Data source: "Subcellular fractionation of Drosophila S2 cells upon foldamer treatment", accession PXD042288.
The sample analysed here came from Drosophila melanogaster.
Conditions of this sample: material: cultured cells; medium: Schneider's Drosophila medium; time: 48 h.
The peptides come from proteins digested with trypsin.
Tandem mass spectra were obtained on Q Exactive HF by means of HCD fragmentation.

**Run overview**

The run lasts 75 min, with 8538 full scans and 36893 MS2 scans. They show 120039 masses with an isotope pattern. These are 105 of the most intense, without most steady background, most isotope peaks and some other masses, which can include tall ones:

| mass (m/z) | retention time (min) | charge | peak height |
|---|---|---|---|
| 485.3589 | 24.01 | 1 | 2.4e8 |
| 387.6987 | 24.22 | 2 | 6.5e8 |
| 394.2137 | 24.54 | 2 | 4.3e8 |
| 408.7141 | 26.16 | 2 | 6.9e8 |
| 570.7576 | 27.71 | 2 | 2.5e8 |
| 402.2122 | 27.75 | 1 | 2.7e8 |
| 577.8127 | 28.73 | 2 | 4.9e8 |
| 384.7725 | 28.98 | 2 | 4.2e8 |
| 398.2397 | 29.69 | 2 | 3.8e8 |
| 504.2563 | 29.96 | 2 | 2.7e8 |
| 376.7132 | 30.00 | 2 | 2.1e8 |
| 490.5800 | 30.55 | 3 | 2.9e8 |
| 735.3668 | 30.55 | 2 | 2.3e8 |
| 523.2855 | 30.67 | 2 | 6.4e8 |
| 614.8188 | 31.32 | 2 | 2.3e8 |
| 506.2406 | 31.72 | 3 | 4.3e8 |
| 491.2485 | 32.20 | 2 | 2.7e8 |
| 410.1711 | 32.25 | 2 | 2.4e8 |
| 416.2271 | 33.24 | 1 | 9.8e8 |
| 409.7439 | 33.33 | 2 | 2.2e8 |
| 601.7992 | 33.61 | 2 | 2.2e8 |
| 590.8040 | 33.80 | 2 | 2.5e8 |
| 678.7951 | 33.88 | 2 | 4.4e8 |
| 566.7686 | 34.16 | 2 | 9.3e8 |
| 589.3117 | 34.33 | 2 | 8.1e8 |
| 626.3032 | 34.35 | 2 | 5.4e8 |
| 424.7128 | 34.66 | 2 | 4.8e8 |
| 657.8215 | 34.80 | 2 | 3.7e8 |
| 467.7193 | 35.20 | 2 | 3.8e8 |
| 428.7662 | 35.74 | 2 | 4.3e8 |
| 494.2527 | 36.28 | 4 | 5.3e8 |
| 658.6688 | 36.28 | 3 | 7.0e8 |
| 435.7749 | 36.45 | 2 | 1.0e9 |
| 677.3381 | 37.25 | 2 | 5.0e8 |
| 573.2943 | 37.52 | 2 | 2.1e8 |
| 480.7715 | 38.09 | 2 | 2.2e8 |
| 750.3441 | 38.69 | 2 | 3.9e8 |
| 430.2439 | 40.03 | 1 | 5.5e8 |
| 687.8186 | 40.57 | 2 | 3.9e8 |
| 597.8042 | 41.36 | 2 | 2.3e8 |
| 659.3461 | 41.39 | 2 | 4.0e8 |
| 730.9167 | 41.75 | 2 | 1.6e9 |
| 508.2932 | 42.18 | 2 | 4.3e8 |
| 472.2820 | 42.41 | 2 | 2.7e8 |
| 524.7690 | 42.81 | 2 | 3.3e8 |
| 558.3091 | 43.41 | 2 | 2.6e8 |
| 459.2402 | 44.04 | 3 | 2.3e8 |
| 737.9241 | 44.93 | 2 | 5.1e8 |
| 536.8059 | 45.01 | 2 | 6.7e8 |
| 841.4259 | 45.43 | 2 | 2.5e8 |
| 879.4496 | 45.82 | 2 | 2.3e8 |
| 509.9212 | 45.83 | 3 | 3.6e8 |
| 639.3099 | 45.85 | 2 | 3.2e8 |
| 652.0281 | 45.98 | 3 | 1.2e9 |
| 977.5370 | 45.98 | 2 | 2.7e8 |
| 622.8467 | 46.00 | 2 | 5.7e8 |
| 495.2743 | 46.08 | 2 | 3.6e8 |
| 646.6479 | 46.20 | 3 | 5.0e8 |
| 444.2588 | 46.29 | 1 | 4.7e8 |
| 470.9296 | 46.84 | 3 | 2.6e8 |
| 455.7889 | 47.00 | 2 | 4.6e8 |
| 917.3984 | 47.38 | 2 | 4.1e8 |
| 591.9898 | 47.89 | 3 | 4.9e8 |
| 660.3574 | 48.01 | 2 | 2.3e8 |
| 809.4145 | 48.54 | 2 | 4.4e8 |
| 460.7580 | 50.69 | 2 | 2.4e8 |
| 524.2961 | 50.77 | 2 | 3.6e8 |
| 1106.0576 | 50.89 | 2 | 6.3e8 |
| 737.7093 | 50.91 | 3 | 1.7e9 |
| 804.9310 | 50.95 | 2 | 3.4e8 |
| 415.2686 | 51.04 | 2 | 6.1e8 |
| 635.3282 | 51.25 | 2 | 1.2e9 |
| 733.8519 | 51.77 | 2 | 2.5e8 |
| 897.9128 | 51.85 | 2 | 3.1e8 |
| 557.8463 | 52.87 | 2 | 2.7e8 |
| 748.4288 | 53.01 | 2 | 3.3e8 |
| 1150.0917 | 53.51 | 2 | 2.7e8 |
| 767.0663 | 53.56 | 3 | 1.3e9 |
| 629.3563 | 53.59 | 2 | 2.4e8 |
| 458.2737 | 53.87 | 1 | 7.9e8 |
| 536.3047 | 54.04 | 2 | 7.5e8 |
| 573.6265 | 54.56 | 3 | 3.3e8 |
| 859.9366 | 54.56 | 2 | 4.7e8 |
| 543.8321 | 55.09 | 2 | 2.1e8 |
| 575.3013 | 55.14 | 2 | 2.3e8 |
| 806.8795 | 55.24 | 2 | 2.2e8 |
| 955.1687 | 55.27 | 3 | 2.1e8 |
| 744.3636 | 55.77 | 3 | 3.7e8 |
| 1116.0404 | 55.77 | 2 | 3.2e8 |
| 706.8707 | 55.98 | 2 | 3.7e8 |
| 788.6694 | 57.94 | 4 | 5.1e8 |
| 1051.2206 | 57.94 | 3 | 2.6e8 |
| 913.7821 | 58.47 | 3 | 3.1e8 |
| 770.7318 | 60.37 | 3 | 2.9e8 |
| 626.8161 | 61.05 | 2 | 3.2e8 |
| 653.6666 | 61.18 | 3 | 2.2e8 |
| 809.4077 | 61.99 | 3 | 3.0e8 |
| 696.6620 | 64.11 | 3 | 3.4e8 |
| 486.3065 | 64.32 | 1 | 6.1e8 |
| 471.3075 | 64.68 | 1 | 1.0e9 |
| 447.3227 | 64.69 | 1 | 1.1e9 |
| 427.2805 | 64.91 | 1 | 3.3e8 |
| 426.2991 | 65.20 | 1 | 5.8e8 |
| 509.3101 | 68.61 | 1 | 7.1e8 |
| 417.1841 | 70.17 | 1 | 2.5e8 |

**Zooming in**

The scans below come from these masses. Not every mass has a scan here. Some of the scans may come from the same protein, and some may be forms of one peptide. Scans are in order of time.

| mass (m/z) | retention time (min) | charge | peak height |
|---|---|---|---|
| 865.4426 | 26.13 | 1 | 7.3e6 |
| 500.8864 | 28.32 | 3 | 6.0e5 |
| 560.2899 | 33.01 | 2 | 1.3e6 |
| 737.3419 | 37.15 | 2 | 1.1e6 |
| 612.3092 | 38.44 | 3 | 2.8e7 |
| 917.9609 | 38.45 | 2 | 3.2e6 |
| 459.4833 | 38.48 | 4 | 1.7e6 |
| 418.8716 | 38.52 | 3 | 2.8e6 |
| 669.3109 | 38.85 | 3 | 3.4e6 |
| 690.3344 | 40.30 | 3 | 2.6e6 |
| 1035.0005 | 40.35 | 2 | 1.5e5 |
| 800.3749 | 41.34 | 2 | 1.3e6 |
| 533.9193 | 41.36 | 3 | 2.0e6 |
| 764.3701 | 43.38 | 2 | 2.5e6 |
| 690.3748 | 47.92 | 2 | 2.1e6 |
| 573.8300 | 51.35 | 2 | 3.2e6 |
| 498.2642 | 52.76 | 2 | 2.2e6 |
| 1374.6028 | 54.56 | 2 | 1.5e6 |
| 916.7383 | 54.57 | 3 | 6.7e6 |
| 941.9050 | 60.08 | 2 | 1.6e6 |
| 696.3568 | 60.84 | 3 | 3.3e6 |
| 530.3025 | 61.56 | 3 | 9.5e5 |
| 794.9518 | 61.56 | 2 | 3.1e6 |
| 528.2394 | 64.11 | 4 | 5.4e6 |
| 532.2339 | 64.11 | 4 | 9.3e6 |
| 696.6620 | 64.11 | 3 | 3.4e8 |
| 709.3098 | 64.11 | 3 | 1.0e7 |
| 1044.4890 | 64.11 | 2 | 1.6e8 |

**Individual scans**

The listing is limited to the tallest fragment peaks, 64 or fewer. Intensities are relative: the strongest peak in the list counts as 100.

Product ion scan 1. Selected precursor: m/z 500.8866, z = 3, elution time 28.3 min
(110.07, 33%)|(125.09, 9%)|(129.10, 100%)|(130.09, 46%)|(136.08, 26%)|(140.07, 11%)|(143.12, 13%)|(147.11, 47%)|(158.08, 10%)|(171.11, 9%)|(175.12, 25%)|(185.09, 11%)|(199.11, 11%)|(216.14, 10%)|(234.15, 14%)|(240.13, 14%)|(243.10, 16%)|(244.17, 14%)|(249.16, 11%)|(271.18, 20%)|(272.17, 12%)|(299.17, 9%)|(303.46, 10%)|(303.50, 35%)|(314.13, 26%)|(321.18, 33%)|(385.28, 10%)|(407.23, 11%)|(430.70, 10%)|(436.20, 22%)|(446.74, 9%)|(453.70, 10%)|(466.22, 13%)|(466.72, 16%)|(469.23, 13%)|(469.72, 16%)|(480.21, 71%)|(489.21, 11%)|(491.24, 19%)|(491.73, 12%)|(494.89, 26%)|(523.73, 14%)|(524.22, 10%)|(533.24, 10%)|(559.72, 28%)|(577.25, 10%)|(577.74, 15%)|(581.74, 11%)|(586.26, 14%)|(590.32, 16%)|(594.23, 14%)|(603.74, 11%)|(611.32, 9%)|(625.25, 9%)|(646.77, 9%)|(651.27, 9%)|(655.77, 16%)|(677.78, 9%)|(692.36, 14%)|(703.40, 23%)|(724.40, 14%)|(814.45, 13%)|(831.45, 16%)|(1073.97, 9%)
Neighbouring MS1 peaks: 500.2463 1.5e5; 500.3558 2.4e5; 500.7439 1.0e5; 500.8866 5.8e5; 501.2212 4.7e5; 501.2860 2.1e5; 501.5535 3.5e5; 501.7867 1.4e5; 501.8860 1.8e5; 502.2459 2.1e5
Assigned peaks: no ion series assigned
First choice: unidentified

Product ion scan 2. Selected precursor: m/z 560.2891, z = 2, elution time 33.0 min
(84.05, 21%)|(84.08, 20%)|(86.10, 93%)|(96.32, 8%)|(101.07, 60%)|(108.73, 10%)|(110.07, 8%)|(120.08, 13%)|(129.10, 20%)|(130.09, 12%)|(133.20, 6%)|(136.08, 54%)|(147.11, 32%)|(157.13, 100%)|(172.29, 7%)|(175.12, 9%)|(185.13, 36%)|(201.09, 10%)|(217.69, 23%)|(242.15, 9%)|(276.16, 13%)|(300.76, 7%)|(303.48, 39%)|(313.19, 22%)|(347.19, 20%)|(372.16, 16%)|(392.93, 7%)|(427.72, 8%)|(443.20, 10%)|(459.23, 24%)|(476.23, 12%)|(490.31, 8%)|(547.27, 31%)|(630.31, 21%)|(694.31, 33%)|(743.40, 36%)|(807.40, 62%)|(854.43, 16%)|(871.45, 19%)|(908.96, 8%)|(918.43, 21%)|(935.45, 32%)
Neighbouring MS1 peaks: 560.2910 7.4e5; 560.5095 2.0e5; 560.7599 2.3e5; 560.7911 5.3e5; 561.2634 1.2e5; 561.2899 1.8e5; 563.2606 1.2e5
Assigned peaks: immonium E-H2O at 84.05 | immonium K-NH3 at 84.08 | immonium L/I at 86.10 | immonium Q at 101.07 | y(1)-H2O at 129.10 | y(1)-NH3 at 130.09 | y(1) at 147.11 | a(2) at 157.13 | b(2) at 185.13 | internal AE at 201.09 | internal LQ at 242.15 | y(2) at 276.16 | b(3) at 313.19 | y(3) at 347.19 | y(8)-H2O++ at 459.23 | y(4) at 476.23 | y(5) at 547.27 | y(6)-CH4SO at 630.31 | y(6) at 694.31 | y(7)-CH4SO at 743.40 | y(7) at 807.40 | y(8)-CH4SO at 871.45 | y(8)-NH3 at 918.43 | y(8) at 935.45
First choice: ALQLM[Oxidation]AEAEK
Assignment confidence: 0.99

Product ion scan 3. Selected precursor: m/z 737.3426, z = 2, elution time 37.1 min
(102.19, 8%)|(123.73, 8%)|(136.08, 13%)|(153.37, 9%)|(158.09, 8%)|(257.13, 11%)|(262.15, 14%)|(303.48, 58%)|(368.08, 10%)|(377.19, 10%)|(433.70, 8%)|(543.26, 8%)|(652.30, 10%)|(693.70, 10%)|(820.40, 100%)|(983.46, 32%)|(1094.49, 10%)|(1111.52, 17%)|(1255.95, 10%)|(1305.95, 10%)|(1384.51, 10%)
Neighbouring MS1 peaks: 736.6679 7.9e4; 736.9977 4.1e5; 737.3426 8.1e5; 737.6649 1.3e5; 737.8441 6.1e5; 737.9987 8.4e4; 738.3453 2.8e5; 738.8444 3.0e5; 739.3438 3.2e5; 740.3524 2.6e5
Assigned peaks: immonium Y at 136.08 | y(1)-NH3 at 158.09 | y(2) at 262.15 | y(5) at 652.30 | y(7) at 820.40 | y(8) at 983.46 | y(9)-NH3 at 1094.49 | y(9) at 1111.52
First choice: YAQQYPAFQDSR
Assignment confidence: 0.90

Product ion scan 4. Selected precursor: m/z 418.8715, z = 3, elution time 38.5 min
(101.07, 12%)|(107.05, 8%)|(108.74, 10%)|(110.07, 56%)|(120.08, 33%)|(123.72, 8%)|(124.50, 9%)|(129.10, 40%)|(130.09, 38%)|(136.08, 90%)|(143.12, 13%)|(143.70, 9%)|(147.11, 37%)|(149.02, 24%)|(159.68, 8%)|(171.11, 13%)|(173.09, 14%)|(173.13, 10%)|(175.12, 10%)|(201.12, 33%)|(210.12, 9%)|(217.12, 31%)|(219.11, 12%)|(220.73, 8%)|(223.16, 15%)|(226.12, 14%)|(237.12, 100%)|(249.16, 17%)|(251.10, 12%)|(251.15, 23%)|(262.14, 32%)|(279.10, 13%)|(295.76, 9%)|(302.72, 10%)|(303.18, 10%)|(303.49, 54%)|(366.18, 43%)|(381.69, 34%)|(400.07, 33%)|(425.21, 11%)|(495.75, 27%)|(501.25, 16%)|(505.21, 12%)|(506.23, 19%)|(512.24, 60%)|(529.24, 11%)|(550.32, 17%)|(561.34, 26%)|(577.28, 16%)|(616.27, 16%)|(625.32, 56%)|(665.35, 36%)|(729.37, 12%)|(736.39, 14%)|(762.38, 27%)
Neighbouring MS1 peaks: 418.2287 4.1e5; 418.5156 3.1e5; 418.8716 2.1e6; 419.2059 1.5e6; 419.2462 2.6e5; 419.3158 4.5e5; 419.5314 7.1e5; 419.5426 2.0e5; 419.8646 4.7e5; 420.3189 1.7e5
Assigned peaks: immonium H at 110.07 | y(1)-H2O at 129.10 | y(1)-NH3 at 130.09 | immonium Y at 136.08 | y(1) at 147.11 | internal IS-CO at 173.13 | internal IS at 201.12 | internal LH-CO at 223.16 | a(2) at 237.12 | internal SY at 251.10 | internal LH at 251.15 | y(2) at 262.14 | internal YD at 279.10 | internal DLH at 366.18 | y(6)++ at 381.69 | y(3) at 425.21 | y(8)++ at 495.75 | internal HISY at 501.25 | y(4) at 512.24 | internal YDLH at 529.24 | y(9)++ at 577.28 | y(5) at 625.32 | y(6) at 762.38
First choice: TYDLHISYDK
Assignment confidence: 0.99

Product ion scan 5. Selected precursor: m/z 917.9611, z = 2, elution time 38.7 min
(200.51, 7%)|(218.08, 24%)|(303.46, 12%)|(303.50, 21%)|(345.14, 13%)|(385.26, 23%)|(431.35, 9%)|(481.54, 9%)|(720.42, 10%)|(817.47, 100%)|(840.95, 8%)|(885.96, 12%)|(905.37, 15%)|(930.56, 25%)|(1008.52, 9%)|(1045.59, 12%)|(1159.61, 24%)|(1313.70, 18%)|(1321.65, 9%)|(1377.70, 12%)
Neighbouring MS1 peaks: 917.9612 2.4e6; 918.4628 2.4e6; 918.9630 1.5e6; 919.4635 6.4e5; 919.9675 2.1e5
Assigned peaks: b(4) at 345.14 | y(3) at 385.26 | y(6) at 720.42 | y(7) at 817.47 | precursor-CH4SO++ at 885.96 | b(9) at 905.37 | y(8) at 930.56 | y(9) at 1045.59 | y(10) at 1159.61 | y(12)-CH4SO at 1313.70 | y(12) at 1377.70
First choice: AASDIAM[Oxidation]NDLPPTHPIR
Assignment confidence: 0.99

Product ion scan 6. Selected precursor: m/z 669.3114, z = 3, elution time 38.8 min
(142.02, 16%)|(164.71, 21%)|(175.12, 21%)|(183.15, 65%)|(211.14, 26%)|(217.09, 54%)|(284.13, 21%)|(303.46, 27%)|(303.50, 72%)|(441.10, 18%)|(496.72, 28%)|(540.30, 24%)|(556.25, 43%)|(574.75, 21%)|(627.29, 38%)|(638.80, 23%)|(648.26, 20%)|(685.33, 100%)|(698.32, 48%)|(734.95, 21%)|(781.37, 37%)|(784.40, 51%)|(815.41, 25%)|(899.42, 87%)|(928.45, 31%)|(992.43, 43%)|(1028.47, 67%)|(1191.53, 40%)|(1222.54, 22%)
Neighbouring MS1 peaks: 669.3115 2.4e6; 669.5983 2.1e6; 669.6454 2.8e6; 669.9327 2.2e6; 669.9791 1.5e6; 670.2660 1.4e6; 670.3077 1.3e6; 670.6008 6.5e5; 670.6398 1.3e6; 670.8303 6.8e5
Assigned peaks: a(2) at 183.15 | b(2) at 211.14 | b(5) at 540.30 | y(6) at 685.33 | y(7) at 784.40 | y(8) at 899.42 | y(9) at 1028.47 | y(10) at 1191.53 | b(10) at 1222.54
First choice: PLTVEQM[Oxidation]YEDVSQDHAK
Assignment confidence: 0.90

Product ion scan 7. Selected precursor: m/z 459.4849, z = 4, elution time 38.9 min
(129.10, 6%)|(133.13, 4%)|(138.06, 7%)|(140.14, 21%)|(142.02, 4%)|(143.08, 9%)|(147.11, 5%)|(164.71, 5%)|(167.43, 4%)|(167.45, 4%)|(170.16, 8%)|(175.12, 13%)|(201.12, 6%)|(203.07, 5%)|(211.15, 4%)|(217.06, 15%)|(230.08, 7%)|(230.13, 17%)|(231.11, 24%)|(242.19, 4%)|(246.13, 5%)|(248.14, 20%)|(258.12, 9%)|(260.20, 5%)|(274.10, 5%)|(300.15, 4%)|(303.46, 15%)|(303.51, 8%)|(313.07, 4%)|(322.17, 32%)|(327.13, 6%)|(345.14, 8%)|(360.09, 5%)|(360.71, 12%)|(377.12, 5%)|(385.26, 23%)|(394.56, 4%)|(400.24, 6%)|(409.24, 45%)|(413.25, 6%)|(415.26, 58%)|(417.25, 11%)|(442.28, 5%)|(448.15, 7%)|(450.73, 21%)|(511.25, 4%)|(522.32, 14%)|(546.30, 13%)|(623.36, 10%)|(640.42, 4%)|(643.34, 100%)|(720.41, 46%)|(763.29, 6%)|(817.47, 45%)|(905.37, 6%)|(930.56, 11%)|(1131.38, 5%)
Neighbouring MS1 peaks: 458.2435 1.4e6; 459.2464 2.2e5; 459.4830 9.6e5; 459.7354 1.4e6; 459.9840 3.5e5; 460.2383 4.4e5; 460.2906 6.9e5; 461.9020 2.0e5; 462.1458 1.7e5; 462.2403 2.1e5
Same neutral mass as scan 5, at another charge and at about the same time. Recurring here: that scan's b(4), b(9), y(3), y(6), y(7) and y(8).
Assigned peaks: b(2) at 143.08 | y(1) at 175.12 | internal ASD at 274.10 | b(4)-H2O at 327.13 | b(4) at 345.14 | y(6)++ at 360.71 | internal M[Oxidation]ND at 377.12 | y(3) at 385.26 | y(7)-H2O++ at 400.24 | y(7)++ at 409.24 | internal AM[Oxidation]ND at 448.15 | b(6)-H2O at 511.25 | y(4) at 522.32 | y(5) at 623.36 | y(6) at 720.41 | y(7) at 817.47 | b(9) at 905.37 | y(8) at 930.56
First choice: AASDIAM[Oxidation]NDLPPTHPIR
Assignment confidence: 0.99

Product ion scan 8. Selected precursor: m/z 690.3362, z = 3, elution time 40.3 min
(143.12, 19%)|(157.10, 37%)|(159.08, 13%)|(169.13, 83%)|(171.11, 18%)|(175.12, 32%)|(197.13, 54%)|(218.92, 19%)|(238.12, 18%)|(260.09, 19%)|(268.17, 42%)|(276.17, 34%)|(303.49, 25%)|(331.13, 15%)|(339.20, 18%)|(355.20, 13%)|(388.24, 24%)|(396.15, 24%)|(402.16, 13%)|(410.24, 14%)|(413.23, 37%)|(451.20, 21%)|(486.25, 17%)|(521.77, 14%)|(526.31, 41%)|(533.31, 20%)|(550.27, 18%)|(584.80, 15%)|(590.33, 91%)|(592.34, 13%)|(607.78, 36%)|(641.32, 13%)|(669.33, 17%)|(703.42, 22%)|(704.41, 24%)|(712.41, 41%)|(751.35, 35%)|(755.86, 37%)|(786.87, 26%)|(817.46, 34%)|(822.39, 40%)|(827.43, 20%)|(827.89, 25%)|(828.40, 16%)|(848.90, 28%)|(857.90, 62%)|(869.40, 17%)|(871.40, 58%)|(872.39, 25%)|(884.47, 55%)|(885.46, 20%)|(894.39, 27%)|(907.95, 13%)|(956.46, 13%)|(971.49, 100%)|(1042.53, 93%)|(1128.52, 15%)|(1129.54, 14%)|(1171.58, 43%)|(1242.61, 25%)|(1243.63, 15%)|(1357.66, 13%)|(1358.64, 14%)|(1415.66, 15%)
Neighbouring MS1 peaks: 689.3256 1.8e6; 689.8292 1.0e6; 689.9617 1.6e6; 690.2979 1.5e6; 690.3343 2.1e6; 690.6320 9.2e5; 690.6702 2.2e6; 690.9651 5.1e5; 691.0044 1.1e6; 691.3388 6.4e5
Assigned peaks: internal VA-CO at 143.12 | b(2) at 159.08 | internal PV-CO at 169.13 | internal VA at 171.11 | y(1) at 175.12 | internal PV at 197.13 | b(3)-H2O at 238.12 | internal SGD at 260.09 | internal PVA at 268.17 | y(2) at 276.17 | internal ASGD at 331.13 | internal PVAA at 339.20 | b(4) at 355.20 | internal PVAAA at 410.24 | y(3) at 413.23 | y(9)++ at 486.25 | y(10)++ at 521.77 | y(4) at 526.31 | y(6) at 712.41 | y(15)++ at 751.35 | y(16)++ at 786.87 | y(17)++ at 822.39 | y(7) at 827.43 | y(18)-H2O++ at 848.90 | y(18)++ at 857.90 | y(8) at 884.47 | y(9) at 971.49 | y(10) at 1042.53 | y(11) at 1171.58 | y(12) at 1242.61 | y(13) at 1357.66
First choice: ASPVAAASGDAEASGDSVLHTR
Assignment confidence: 0.99

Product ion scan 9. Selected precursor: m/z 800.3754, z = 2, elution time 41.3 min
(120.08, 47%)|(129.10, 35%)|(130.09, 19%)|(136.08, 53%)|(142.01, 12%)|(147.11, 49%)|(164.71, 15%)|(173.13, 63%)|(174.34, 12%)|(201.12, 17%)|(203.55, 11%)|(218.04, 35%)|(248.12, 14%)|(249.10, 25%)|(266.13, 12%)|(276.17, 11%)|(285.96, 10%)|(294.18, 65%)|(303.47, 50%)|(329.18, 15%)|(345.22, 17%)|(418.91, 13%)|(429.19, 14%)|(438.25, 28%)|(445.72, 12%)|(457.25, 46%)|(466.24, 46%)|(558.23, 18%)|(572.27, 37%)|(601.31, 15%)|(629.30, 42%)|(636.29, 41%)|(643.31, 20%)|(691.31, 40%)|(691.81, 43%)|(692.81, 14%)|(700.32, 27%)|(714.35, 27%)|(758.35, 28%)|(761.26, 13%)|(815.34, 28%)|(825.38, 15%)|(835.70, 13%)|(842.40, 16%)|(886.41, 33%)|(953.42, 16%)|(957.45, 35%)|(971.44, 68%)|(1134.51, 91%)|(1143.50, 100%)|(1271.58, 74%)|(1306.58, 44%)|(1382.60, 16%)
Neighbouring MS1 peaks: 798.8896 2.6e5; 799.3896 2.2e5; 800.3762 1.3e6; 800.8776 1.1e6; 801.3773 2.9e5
Assigned peaks: immonium F at 120.08 | y(1)-H2O at 129.10 | y(1)-NH3 at 130.09 | immonium Y at 136.08 | y(1) at 147.11 | a(2) at 173.13 | b(2) at 201.12 | internal QH at 266.13 | y(2)-H2O at 276.17 | y(2) at 294.18 | b(3) at 329.18 | internal QHY at 429.19 | a(4) at 438.25 | y(3) at 457.25 | b(4) at 466.24 | internal QHYE at 558.23 | y(4) at 572.27 | a(5) at 601.31 | b(5) at 629.30 | y(10)++ at 636.29 | y(5) at 643.31 | y(11)-H2O++ at 691.31 | y(11)-NH3++ at 691.81 | y(11)++ at 700.32 | y(6) at 714.35 | b(6) at 758.35 | y(7)-NH3 at 825.38 | y(7) at 842.40 | b(7) at 886.41 | b(8) at 957.45 | y(8) at 971.44 | y(9) at 1134.51 | b(10) at 1143.50 | y(10) at 1271.58 | b(11) at 1306.58 | y(11)-NH3 at 1382.60
First choice: SIQHYEQAADYFK
Assignment confidence: 0.99

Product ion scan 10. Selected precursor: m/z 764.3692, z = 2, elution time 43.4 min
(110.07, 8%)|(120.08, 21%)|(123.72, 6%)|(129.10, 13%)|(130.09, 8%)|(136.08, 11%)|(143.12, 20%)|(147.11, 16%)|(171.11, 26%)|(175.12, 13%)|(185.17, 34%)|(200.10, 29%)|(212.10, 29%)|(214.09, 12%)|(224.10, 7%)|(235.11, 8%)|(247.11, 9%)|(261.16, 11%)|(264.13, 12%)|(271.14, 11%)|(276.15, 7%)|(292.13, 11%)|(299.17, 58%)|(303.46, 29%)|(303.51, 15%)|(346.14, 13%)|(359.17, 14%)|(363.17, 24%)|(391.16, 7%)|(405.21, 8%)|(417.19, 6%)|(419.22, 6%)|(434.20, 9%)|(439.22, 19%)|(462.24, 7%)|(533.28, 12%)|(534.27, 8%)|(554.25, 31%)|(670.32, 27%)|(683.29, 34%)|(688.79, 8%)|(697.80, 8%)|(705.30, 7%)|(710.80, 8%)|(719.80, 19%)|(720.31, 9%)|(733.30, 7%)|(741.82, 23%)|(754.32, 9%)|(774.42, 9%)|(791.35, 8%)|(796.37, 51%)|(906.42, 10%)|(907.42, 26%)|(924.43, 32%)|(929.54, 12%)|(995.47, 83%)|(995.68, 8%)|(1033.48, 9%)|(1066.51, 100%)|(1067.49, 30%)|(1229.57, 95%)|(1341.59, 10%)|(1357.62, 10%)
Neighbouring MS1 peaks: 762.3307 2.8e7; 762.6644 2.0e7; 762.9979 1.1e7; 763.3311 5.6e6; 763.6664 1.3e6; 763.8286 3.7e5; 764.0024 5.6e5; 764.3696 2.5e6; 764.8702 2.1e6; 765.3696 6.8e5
Assigned peaks: y(1)-H2O at 129.10 | y(1)-NH3 at 130.09 | immonium Y at 136.08 | a(2) at 143.12 | y(1) at 147.11 | b(2) at 171.11 | internal AQ at 200.10 | internal YA at 235.11 | internal QY-CO at 264.13 | internal AAQ at 271.14 | y(2) at 276.15 | internal QY at 292.13 | b(3) at 299.17 | internal AQY at 363.17 | internal AQYA at 434.20 | y(3) at 439.22 | b(4) at 462.24 | b(5) at 533.28 | y(4) at 554.25 | y(11)-H2O++ at 670.32 | y(5) at 683.29 | y(6) at 796.37 | y(7)-H2O at 906.42 | y(7)-NH3 at 907.42 | y(7) at 924.43 | y(8) at 995.47 | y(9) at 1066.51 | y(10) at 1229.57 | y(11) at 1357.62
First choice: VAQYAAQLEDYEK
Assignment confidence: 0.99

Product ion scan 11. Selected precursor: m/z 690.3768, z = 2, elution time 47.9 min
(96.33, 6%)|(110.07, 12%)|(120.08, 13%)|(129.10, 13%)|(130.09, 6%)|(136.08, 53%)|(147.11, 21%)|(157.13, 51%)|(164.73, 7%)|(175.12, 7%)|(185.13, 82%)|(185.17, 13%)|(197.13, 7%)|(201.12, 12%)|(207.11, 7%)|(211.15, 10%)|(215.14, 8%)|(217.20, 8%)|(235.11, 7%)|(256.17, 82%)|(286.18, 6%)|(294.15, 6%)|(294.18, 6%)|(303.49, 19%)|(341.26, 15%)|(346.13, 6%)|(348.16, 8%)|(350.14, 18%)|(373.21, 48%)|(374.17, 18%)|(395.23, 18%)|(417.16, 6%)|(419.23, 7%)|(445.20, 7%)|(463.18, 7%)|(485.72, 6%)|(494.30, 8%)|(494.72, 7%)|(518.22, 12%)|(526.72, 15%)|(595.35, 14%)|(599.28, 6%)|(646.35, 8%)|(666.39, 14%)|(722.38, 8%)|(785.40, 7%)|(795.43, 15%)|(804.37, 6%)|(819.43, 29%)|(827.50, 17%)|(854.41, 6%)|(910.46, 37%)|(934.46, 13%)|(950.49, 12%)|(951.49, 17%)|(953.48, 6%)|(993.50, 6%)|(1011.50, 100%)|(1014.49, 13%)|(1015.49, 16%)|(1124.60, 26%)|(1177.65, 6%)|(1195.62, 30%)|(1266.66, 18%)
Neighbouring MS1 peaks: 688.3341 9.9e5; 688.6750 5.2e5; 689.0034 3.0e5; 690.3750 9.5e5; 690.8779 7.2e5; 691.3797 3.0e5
Assigned peaks: immonium F at 120.08 | y(1)-H2O at 129.10 | y(1)-NH3 at 130.09 | y(1) at 147.11 | a(2) at 157.13 | b(2) at 185.13 | internal IT-H2O at 197.13 | internal TV at 201.12 | internal IT at 215.14 | b(3) at 256.17 | internal AIT at 286.18 | y(2) at 294.18 | internal TDE at 346.13 | internal ATVT at 373.21 | y(3) at 395.23 | internal TDEA at 417.16 | y(4) at 494.30 | y(5) at 595.35 | y(6) at 666.39 | y(7) at 795.43 | y(8) at 910.46 | y(9) at 1011.50 | y(10) at 1124.60 | y(11) at 1195.62 | y(12) at 1266.66
First choice: IAAITDEATVTFK
Assignment confidence: 0.99

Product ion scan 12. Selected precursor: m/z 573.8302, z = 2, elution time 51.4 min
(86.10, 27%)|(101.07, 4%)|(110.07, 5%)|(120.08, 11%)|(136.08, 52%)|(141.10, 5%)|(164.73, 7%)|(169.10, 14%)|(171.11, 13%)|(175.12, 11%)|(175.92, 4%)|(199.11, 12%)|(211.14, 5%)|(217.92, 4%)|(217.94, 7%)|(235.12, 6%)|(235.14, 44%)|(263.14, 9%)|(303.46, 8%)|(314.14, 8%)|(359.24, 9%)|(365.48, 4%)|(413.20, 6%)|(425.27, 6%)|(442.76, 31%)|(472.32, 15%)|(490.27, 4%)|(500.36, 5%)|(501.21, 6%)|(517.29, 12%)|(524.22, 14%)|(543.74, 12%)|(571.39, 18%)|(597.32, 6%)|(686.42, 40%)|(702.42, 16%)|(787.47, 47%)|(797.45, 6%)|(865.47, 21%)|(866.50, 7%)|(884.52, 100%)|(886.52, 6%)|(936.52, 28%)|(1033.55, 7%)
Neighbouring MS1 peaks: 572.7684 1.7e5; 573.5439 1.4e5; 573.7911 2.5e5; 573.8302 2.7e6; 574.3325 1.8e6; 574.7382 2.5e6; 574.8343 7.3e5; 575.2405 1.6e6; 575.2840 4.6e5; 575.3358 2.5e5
Assigned peaks: immonium L/I at 86.10 | immonium Y at 136.08 | internal PT-CO at 171.11 | y(1) at 175.12 | internal PT at 199.11 | a(2) at 235.14 | b(2) at 263.14 | internal PTD at 314.14 | y(3) at 359.24 | internal PTDV at 413.20 | y(8)++ at 442.76 | y(4) at 472.32 | y(5) at 571.39 | y(6) at 686.42 | y(7) at 787.47 | y(8) at 884.52
First choice: VYPTDVLAIR
Assignment confidence: 0.99

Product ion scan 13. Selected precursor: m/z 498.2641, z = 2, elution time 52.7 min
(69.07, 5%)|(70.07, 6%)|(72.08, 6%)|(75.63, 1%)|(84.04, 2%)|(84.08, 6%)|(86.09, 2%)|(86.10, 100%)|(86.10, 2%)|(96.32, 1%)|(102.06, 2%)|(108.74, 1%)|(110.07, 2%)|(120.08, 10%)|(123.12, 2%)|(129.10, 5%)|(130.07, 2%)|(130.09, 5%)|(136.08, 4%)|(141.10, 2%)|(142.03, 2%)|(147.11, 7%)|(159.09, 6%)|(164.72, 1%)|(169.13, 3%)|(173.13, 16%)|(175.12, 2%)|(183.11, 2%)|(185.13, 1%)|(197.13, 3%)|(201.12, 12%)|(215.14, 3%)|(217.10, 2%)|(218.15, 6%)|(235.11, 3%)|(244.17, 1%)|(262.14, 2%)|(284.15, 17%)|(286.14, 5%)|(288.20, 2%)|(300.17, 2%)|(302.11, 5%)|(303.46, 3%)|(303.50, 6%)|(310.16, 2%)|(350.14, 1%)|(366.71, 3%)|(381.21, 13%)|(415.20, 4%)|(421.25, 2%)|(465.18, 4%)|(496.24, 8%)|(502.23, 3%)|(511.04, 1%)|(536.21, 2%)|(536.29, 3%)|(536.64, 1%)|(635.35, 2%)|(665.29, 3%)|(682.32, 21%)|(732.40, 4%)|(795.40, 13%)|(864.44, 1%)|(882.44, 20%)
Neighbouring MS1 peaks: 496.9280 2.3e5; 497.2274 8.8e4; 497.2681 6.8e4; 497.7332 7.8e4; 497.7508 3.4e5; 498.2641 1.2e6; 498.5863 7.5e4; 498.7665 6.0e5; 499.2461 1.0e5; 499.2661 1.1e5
Assigned peaks: immonium K-NH3 at 84.08 | immonium L/I at 86.10 | y(1)-H2O at 129.10 | y(1)-NH3 at 130.09 | immonium Y at 136.08 | y(1) at 147.11 | immonium W at 159.09 | a(2) at 173.13 | b(2)-H2O at 183.11 | b(2) at 201.12 | y(2) at 218.15 | internal YA at 235.11 | internal IW at 300.17 | internal WD at 302.11 | internal DYA at 350.14 | y(3) at 381.21 | internal IWD at 415.20 | internal WDY at 465.18 | y(4) at 496.24 | internal SIWD at 502.23 | y(5)-NH3 at 665.29 | y(5) at 682.32 | y(6) at 795.40 | y(7) at 882.44
First choice: ISIWDYAK
Assignment confidence: 0.99

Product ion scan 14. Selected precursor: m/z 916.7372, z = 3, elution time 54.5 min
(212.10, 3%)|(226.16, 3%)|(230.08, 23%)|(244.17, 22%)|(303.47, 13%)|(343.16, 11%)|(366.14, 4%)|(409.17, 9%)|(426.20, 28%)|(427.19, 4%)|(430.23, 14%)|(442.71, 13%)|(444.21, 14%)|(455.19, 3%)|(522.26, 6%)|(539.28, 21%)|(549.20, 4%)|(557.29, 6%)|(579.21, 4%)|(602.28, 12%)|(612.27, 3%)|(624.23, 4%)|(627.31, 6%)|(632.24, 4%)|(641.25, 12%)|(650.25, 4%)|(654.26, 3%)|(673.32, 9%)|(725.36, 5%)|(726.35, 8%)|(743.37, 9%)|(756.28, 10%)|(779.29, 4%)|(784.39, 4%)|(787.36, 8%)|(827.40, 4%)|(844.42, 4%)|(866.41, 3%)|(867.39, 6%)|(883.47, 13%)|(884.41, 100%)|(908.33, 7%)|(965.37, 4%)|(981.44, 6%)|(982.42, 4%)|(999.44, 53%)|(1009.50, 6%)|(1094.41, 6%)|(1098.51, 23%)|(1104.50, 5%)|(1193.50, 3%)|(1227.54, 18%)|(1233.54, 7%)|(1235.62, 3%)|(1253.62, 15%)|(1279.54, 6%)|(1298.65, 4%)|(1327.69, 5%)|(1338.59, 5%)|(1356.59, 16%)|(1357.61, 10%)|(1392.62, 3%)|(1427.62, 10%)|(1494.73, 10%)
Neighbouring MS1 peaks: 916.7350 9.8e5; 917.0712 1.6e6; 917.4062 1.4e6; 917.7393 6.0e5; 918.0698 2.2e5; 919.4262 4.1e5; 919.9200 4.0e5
Assigned peaks: internal PN at 212.10 | y(2)-H2O at 226.16 | b(2) at 230.08 | y(2) at 244.17 | b(3) at 343.16 | b(4)-H2O at 426.20 | y(4) at 430.23 | y(9)++ at 442.71 | b(4) at 444.21 | internal PNAGD at 455.19 | b(5)-H2O at 539.28 | b(5) at 557.29 | y(6) at 602.28 | y(7) at 673.32 | b(6)-H2O at 725.36 | b(6)-NH3 at 726.35 | b(6) at 743.37 | y(8) at 787.36 | b(7)-NH3 at 827.40 | b(7) at 844.42 | y(9)-NH3 at 867.39 | y(9) at 884.41 | y(10)-H2O at 981.44 | y(10)-NH3 at 982.42 | y(10) at 999.44 | y(11) at 1098.51 | y(12) at 1227.54 | y(13)-H2O at 1338.59 | y(13) at 1356.59 | b(12) at 1392.62 | y(14) at 1427.62
First choice: DNLTLWTSDM[Oxidation]QAEEVDPNAGDGEPK
Assignment confidence: 0.99

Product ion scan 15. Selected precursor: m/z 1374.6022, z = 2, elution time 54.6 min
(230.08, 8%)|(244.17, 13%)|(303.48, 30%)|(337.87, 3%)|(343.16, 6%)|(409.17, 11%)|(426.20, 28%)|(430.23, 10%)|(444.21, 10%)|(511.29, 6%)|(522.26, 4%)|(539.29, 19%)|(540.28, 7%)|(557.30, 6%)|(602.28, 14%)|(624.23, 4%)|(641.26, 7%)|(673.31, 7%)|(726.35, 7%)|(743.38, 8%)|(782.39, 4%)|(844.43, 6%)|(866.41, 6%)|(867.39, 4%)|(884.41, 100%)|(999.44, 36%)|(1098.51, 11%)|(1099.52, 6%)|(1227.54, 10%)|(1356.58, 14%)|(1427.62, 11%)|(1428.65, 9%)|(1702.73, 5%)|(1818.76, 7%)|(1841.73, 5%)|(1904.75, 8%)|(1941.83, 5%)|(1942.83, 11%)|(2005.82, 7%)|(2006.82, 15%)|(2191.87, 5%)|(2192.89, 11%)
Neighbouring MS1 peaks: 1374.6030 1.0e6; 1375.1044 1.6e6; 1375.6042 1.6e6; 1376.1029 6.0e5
The same neutral mass as scan 14, at another charge and at about the same time. Shared peaks include that scan's y(6), y(7), y(9), y(10), y(11), y(12), y(13) and y(14).
Assigned peaks: b(2) at 230.08 | y(2) at 244.17 | b(3) at 343.16 | b(4)-H2O at 426.20 | y(4) at 430.23 | b(4) at 444.21 | b(5)-H2O at 539.29 | b(5) at 557.30 | y(6) at 602.28 | y(7) at 673.31 | b(6)-NH3 at 726.35 | b(6) at 743.38 | b(7) at 844.43 | y(9)-H2O at 866.41 | y(9)-NH3 at 867.39 | y(9) at 884.41 | y(10) at 999.44 | y(11) at 1098.51 | y(12) at 1227.54 | y(13) at 1356.58 | y(14) at 1427.62 | y(16) at 1702.73 | y(18) at 1904.75 | y(19)-CH4SO at 1941.83 | y(19)-CH4SO isotope at 1942.83 | y(19) at 2005.82 | y(19) isotope at 2006.82 | y(20) at 2191.87
First choice: DNLTLWTSDM[Oxidation]QAEEVDPNAGDGEPK
Assignment confidence: 0.99

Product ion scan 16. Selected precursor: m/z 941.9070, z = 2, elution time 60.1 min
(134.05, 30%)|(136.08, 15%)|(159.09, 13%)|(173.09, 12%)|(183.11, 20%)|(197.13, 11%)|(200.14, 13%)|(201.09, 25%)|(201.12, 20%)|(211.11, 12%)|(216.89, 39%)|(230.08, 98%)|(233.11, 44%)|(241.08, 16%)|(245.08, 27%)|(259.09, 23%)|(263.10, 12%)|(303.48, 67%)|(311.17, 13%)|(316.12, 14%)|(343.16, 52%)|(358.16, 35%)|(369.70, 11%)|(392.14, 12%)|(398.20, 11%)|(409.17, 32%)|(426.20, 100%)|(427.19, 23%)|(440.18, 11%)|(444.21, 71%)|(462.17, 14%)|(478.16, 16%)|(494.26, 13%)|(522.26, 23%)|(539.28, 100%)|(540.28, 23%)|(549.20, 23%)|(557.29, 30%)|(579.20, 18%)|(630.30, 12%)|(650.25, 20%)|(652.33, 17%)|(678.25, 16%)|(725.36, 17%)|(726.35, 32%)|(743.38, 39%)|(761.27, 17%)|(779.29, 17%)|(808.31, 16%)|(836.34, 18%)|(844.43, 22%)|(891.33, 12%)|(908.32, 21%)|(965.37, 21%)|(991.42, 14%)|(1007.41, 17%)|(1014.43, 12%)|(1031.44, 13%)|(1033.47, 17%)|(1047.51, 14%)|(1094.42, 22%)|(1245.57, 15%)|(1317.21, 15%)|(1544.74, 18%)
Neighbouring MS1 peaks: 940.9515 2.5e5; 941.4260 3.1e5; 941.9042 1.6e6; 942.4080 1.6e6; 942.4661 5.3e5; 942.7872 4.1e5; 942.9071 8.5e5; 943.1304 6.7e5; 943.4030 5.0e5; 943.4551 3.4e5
Against scan 14, this peptide measures about 865.39 Da lighter. The peaks in common include scan 14's b(2), b(3), b(4), b(5), b(6) and b(7). Shifted by that mass: that scan's y(10) to 134.05 (y(1) here), y(11) to 233.11 (y(2) here).
Assigned peaks: y(1) at 134.05 | immonium W at 159.09 | internal AE-CO at 173.09 | internal AE at 201.09 | b(2) at 230.08 | y(2) at 233.11 | internal EE-H2O at 241.08 | internal EE at 259.09 | b(3) at 343.16 | internal EEV at 358.16 | b(4)-H2O at 426.20 | b(4) at 444.21 | internal DM[Oxidation]QA at 462.17 | internal SDM[Oxidation]Q at 478.16 | b(5)-H2O at 539.28 | b(5) at 557.29 | b(6)-H2O at 725.36 | b(6)-NH3 at 726.35 | b(6) at 743.38 | b(7) at 844.43
First choice: DNLTLWTSDM[Oxidation]QAEEVD
Assignment confidence: 0.99

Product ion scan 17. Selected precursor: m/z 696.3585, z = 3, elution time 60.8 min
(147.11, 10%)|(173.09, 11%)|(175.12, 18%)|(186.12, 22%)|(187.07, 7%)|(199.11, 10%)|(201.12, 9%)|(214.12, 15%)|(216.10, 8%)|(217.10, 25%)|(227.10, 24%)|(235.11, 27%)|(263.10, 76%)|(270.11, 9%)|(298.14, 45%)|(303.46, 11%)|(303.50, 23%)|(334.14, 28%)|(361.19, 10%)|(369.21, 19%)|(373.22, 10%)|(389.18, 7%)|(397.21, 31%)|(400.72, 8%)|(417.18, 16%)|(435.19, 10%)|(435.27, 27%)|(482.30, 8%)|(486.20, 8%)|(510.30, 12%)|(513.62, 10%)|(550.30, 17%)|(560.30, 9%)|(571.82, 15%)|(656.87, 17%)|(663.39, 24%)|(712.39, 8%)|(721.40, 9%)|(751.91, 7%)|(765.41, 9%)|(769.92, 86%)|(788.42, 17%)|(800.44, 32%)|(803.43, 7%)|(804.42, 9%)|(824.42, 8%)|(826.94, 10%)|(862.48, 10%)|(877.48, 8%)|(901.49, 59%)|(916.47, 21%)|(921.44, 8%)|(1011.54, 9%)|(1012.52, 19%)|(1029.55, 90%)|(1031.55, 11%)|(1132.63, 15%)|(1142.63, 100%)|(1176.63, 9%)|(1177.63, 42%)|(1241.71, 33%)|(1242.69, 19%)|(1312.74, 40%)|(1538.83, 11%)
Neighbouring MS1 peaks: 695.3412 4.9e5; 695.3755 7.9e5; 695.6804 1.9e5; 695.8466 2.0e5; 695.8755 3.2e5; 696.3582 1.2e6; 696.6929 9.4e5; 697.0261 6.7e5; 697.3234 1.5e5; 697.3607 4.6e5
Assigned peaks: internal AT at 173.09 | y(1) at 175.12 | internal DA at 187.07 | internal PE-CO at 199.11 | internal TN at 216.10 | internal PE at 227.10 | a(2) at 235.11 | b(2) at 263.10 | internal PEA at 298.14 | b(3) at 334.14 | internal PEAV at 397.21 | y(6)++ at 400.72 | b(4)-H2O at 417.18 | y(3) at 435.27 | internal PEAVI at 510.30 | y(4) at 550.30 | y(9)++ at 571.82 | y(11)++ at 656.87 | y(5) at 663.39 | y(12)-H2O++ at 712.39 | y(12)++ at 721.40 | y(13)++ at 769.92 | y(6) at 800.44 | y(14)++ at 826.94 | y(7) at 901.49 | y(8)-H2O at 1011.54 | y(8)-NH3 at 1012.52 | y(8) at 1029.55 | y(9) at 1142.63 | y(10) at 1241.71 | y(11) at 1312.74 | y(13) at 1538.83
First choice: FDATNPEAVIQTHLDFLR
Assignment confidence: 0.99

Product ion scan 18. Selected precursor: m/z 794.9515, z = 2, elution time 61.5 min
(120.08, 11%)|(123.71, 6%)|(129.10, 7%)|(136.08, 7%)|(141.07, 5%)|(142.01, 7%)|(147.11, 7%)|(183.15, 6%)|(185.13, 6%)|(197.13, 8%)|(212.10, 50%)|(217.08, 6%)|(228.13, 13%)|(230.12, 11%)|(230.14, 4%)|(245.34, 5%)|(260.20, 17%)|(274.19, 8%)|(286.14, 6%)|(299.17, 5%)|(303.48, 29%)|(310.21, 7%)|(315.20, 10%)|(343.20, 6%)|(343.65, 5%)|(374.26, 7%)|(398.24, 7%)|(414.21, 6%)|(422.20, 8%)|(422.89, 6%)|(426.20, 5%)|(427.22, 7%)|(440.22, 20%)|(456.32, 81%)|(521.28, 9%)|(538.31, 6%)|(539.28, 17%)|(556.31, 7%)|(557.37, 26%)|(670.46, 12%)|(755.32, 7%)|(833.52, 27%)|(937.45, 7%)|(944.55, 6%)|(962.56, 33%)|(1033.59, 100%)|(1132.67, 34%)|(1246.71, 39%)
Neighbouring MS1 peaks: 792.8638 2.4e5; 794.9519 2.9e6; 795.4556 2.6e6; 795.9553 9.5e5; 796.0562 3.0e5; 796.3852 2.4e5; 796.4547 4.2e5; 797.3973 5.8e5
Assigned peaks: y(1)-H2O at 129.10 | immonium Y at 136.08 | b(2)-H2O at 141.07 | y(1) at 147.11 | internal AL at 185.13 | internal PV at 197.13 | b(3)-H2O at 212.10 | internal LN at 228.13 | b(3) at 230.12 | y(2) at 260.20 | internal ALN at 299.17 | internal PVL at 310.21 | a(4) at 315.20 | b(4) at 343.20 | internal ALNV at 398.24 | b(5)-NH3 at 440.22 | y(4) at 456.32 | b(6)-H2O at 538.31 | b(6)-NH3 at 539.28 | b(6) at 556.31 | y(5) at 557.37 | y(6) at 670.46 | y(7) at 833.52 | y(8)-H2O at 944.55 | y(8) at 962.56 | y(9) at 1033.59 | y(10) at 1132.67 | y(11) at 1246.71
First choice: GTALNVAEYLTPVLK
Assignment confidence: 0.99

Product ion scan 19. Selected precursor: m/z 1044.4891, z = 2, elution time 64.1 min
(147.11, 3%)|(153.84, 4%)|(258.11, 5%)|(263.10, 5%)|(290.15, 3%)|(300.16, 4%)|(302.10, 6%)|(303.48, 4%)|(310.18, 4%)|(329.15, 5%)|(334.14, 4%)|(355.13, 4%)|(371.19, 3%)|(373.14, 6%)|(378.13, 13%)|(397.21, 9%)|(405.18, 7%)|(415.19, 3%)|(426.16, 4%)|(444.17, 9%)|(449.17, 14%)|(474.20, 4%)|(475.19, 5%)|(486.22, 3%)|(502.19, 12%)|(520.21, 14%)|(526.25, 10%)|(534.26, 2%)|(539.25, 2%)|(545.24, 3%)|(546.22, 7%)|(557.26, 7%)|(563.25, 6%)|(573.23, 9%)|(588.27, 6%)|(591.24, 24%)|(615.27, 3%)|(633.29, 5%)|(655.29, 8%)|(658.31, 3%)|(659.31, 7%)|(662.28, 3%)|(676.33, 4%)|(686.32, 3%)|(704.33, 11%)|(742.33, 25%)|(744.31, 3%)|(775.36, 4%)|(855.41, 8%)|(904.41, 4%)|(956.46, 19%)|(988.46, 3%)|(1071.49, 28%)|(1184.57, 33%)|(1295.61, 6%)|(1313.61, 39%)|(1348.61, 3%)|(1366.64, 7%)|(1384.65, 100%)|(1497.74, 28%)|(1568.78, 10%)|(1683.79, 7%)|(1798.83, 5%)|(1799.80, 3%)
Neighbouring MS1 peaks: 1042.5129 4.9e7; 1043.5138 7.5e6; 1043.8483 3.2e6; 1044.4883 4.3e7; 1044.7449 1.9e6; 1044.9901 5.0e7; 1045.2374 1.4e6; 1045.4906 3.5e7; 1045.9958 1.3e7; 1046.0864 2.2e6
Assigned peaks: y(1) at 147.11 | internal FD at 263.10 | b(3) at 290.15 | internal DAI at 300.16 | internal DDA at 302.10 | y(2) at 310.18 | internal AFD at 334.14 | internal DAIA at 371.19 | internal FDD at 378.13 | y(3) at 397.21 | b(4) at 405.18 | internal DDAI at 415.19 | internal AFDD at 449.17 | b(5)-H2O at 502.19 | b(5) at 520.21 | y(4) at 526.25 | a(6) at 563.25 | b(6)-H2O at 573.23 | b(6) at 591.24 | y(5) at 655.29 | a(7) at 676.33 | b(7)-H2O at 686.32 | b(7) at 704.33 | y(6) at 742.33 | b(8) at 775.36 | y(7) at 855.41 | b(9) at 904.41 | y(8) at 956.46 | y(9) at 1071.49 | y(10) at 1184.57 | y(11)-H2O at 1295.61 | y(11) at 1313.61 | y(12)-H2O at 1366.64 | y(12) at 1384.65 | y(13) at 1497.74 | y(14) at 1568.78 | y(15) at 1683.79 | y(16) at 1798.83
First choice: AAFDDAIAELDTLSEESYK
Assignment confidence: 0.99

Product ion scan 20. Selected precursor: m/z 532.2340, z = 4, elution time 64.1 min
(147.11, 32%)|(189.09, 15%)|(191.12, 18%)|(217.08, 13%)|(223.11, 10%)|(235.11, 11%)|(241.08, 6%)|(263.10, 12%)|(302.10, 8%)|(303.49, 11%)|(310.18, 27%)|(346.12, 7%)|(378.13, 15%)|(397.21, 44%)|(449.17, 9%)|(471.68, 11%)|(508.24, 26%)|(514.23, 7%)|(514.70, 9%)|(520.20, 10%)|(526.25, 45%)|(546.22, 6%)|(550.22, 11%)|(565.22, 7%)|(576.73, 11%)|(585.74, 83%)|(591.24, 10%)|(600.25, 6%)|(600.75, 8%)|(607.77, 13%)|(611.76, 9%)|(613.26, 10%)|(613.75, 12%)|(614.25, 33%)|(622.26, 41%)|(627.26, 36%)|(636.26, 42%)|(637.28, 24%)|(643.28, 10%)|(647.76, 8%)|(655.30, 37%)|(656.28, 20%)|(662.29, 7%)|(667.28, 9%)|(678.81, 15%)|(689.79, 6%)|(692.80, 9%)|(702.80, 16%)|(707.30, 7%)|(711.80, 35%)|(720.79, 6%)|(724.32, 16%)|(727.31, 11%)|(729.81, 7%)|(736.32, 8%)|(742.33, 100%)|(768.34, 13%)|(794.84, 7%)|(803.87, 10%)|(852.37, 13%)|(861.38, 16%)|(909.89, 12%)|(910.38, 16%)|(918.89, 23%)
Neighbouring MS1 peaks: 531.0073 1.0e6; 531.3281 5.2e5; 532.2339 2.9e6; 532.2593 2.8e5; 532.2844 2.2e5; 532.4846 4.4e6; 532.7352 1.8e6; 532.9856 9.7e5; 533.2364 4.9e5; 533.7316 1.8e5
Against scan 19, the neutral mass is about 37.94 Da heavier. Shared peaks include that scan's b(5), b(6), y(1), y(2), y(3), y(4), y(5) and y(6).
Assigned peaks: y(1) at 147.11 | internal FD-CO at 235.11 | internal FD at 263.10 | internal DDA at 302.10 | y(2) at 310.18 | internal SEE at 346.12 | internal FDD at 378.13 | y(3) at 397.21 | internal AFDD at 449.17 | y(4)-H2O at 508.24 | b(5) at 520.20 | y(4) at 526.25 | y(9)-H2O++ at 546.22 | b(6) at 591.24 | y(10)++ at 611.76 | y(5)-H2O at 637.28 | y(5) at 655.30 | y(11)-H2O++ at 667.28 | y(12)-H2O++ at 702.80 | y(12)++ at 711.80 | y(6)-H2O at 724.32 | y(6) at 742.33 | y(13)++ at 768.34 | y(15)-H2O++ at 852.37 | y(15)++ at 861.38 | y(16)-H2O++ at 909.89 | y(16)-NH3++ at 910.38 | y(16)++ at 918.89
First choice: AAFDDAIAELDTLSEESYK with a calcium ion in place of two protons (+37.947 Da); the site is not settled
Assignment confidence: 0.90

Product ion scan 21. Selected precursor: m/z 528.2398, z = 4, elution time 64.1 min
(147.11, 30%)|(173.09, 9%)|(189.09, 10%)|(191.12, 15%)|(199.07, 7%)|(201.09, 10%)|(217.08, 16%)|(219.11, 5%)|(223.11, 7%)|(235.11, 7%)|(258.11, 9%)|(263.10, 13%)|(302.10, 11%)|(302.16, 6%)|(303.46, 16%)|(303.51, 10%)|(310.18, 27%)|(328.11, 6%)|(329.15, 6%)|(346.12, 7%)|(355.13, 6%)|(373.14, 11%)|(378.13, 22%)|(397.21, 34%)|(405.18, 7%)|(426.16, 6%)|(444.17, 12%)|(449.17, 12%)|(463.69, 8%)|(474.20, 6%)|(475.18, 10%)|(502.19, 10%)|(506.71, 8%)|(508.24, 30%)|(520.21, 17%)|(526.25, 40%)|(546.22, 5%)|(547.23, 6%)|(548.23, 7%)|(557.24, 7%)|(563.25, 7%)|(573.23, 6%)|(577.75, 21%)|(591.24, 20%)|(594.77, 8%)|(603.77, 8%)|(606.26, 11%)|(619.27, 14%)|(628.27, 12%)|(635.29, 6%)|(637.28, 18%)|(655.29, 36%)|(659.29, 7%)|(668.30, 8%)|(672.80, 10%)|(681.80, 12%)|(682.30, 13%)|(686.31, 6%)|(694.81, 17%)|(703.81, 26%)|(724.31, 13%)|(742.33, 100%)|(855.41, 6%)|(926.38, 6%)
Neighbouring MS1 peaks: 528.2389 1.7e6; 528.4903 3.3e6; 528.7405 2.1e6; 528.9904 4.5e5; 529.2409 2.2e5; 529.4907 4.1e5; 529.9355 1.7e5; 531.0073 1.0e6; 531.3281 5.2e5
Assigned peaks: no ion series assigned
First choice: unknown

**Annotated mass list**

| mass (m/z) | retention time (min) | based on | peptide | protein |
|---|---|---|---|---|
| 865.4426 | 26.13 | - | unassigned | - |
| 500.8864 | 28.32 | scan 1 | unassigned | - |
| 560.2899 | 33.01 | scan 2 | ALQLM[Oxidation]AEAEK | alphaSnap |
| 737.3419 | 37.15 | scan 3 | YAQQYPAFQDSR | alphaSnap |
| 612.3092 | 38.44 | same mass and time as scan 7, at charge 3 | AASDIAM[Oxidation]NDLPPTHPIR | 14-3-3epsilon |
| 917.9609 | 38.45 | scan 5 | AASDIAM[Oxidation]NDLPPTHPIR | 14-3-3epsilon |
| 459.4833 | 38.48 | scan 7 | AASDIAM[Oxidation]NDLPPTHPIR | 14-3-3epsilon |
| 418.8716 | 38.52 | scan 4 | TYDLHISYDK | Atg3 |
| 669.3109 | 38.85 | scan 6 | PLTVEQM[Oxidation]YEDVSQDHAK | Atg3 |
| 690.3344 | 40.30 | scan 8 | ASPVAAASGDAEASGDSVLHTR | Atg3 |
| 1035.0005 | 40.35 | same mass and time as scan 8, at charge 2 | ASPVAAASGDAEASGDSVLHTR | Atg3 |
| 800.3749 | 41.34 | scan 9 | SIQHYEQAADYFK | alphaSnap |
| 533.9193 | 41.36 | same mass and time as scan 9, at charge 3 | SIQHYEQAADYFK | alphaSnap |
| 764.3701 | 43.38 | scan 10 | VAQYAAQLEDYEK | alphaSnap |
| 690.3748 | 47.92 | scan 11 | IAAITDEATVTFK | Uncharacterized protein, isoform B (M9NE98) |
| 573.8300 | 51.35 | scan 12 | VYPTDVLAIR | Bhmt |
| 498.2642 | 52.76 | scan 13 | ISIWDYAK | Uncharacterized protein, isoform B (M9NE98) |
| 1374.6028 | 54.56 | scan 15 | DNLTLWTSDM[Oxidation]QAEEVDPNAGDGEPK | 14-3-3epsilon |
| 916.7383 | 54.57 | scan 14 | DNLTLWTSDM[Oxidation]QAEEVDPNAGDGEPK | 14-3-3epsilon |
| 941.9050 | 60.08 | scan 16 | DNLTLWTSDM[Oxidation]QAEEVD | 14-3-3epsilon |
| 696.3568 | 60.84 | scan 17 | FDATNPEAVIQTHLDFLR | Bhmt |
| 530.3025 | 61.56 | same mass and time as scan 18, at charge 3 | GTALNVAEYLTPVLK | Atg3 |
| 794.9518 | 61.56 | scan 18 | GTALNVAEYLTPVLK | Atg3 |
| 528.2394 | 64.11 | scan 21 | unassigned | - |
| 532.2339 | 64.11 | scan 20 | AAFDDAIAELDTLSEESYK plus a calcium ion in place of two protons (+37.947 Da), site not determined | 14-3-3epsilon |
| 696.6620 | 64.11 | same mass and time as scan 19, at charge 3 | AAFDDAIAELDTLSEESYK | 14-3-3epsilon |
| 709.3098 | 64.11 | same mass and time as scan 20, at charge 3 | AAFDDAIAELDTLSEESYK, carrying a calcium ion in place of two protons (+37.947 Da) at an undetermined site | 14-3-3epsilon |
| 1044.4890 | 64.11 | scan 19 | AAFDDAIAELDTLSEESYK | 14-3-3epsilon |

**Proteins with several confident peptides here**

- Scans 2, 3, 9 and 10: 4 peptides of Alpha-soluble NSF attachment protein (alphaSnap, Q23983). These scans cover residues 8-17, 139-151, 166-178 and 226-237 of its 292 residues.
- Scans 4, 6, 8 and 18: 4 peptides of Ubiquitin-like-conjugating enzyme ATG3 (Atg3, Q9VVS6). These scans cover residues 10-24, 192-223 and 241-257 of its 330 residues.
- Scans 5, 7, 14, 15, 16, 19 and 20: 4 peptides of 14-3-3 protein epsilon (14-3-3epsilon, P92177). These scans cover residues 154-170, 197-215 and 226-250 of its 262 residues.
- Scans 11 and 13: 2 peptides of Uncharacterized protein, isoform B (Dmel\CG5114, M9NE98). These scans cover residues 71-83 and 350-357 of its 445 residues.
- Scans 12 and 17: 2 peptides of Betaine-homocysteine S-methyltransferase (Bhmt, Q9VJ31). These scans cover residues 43-60 and 312-321 of its 331 residues.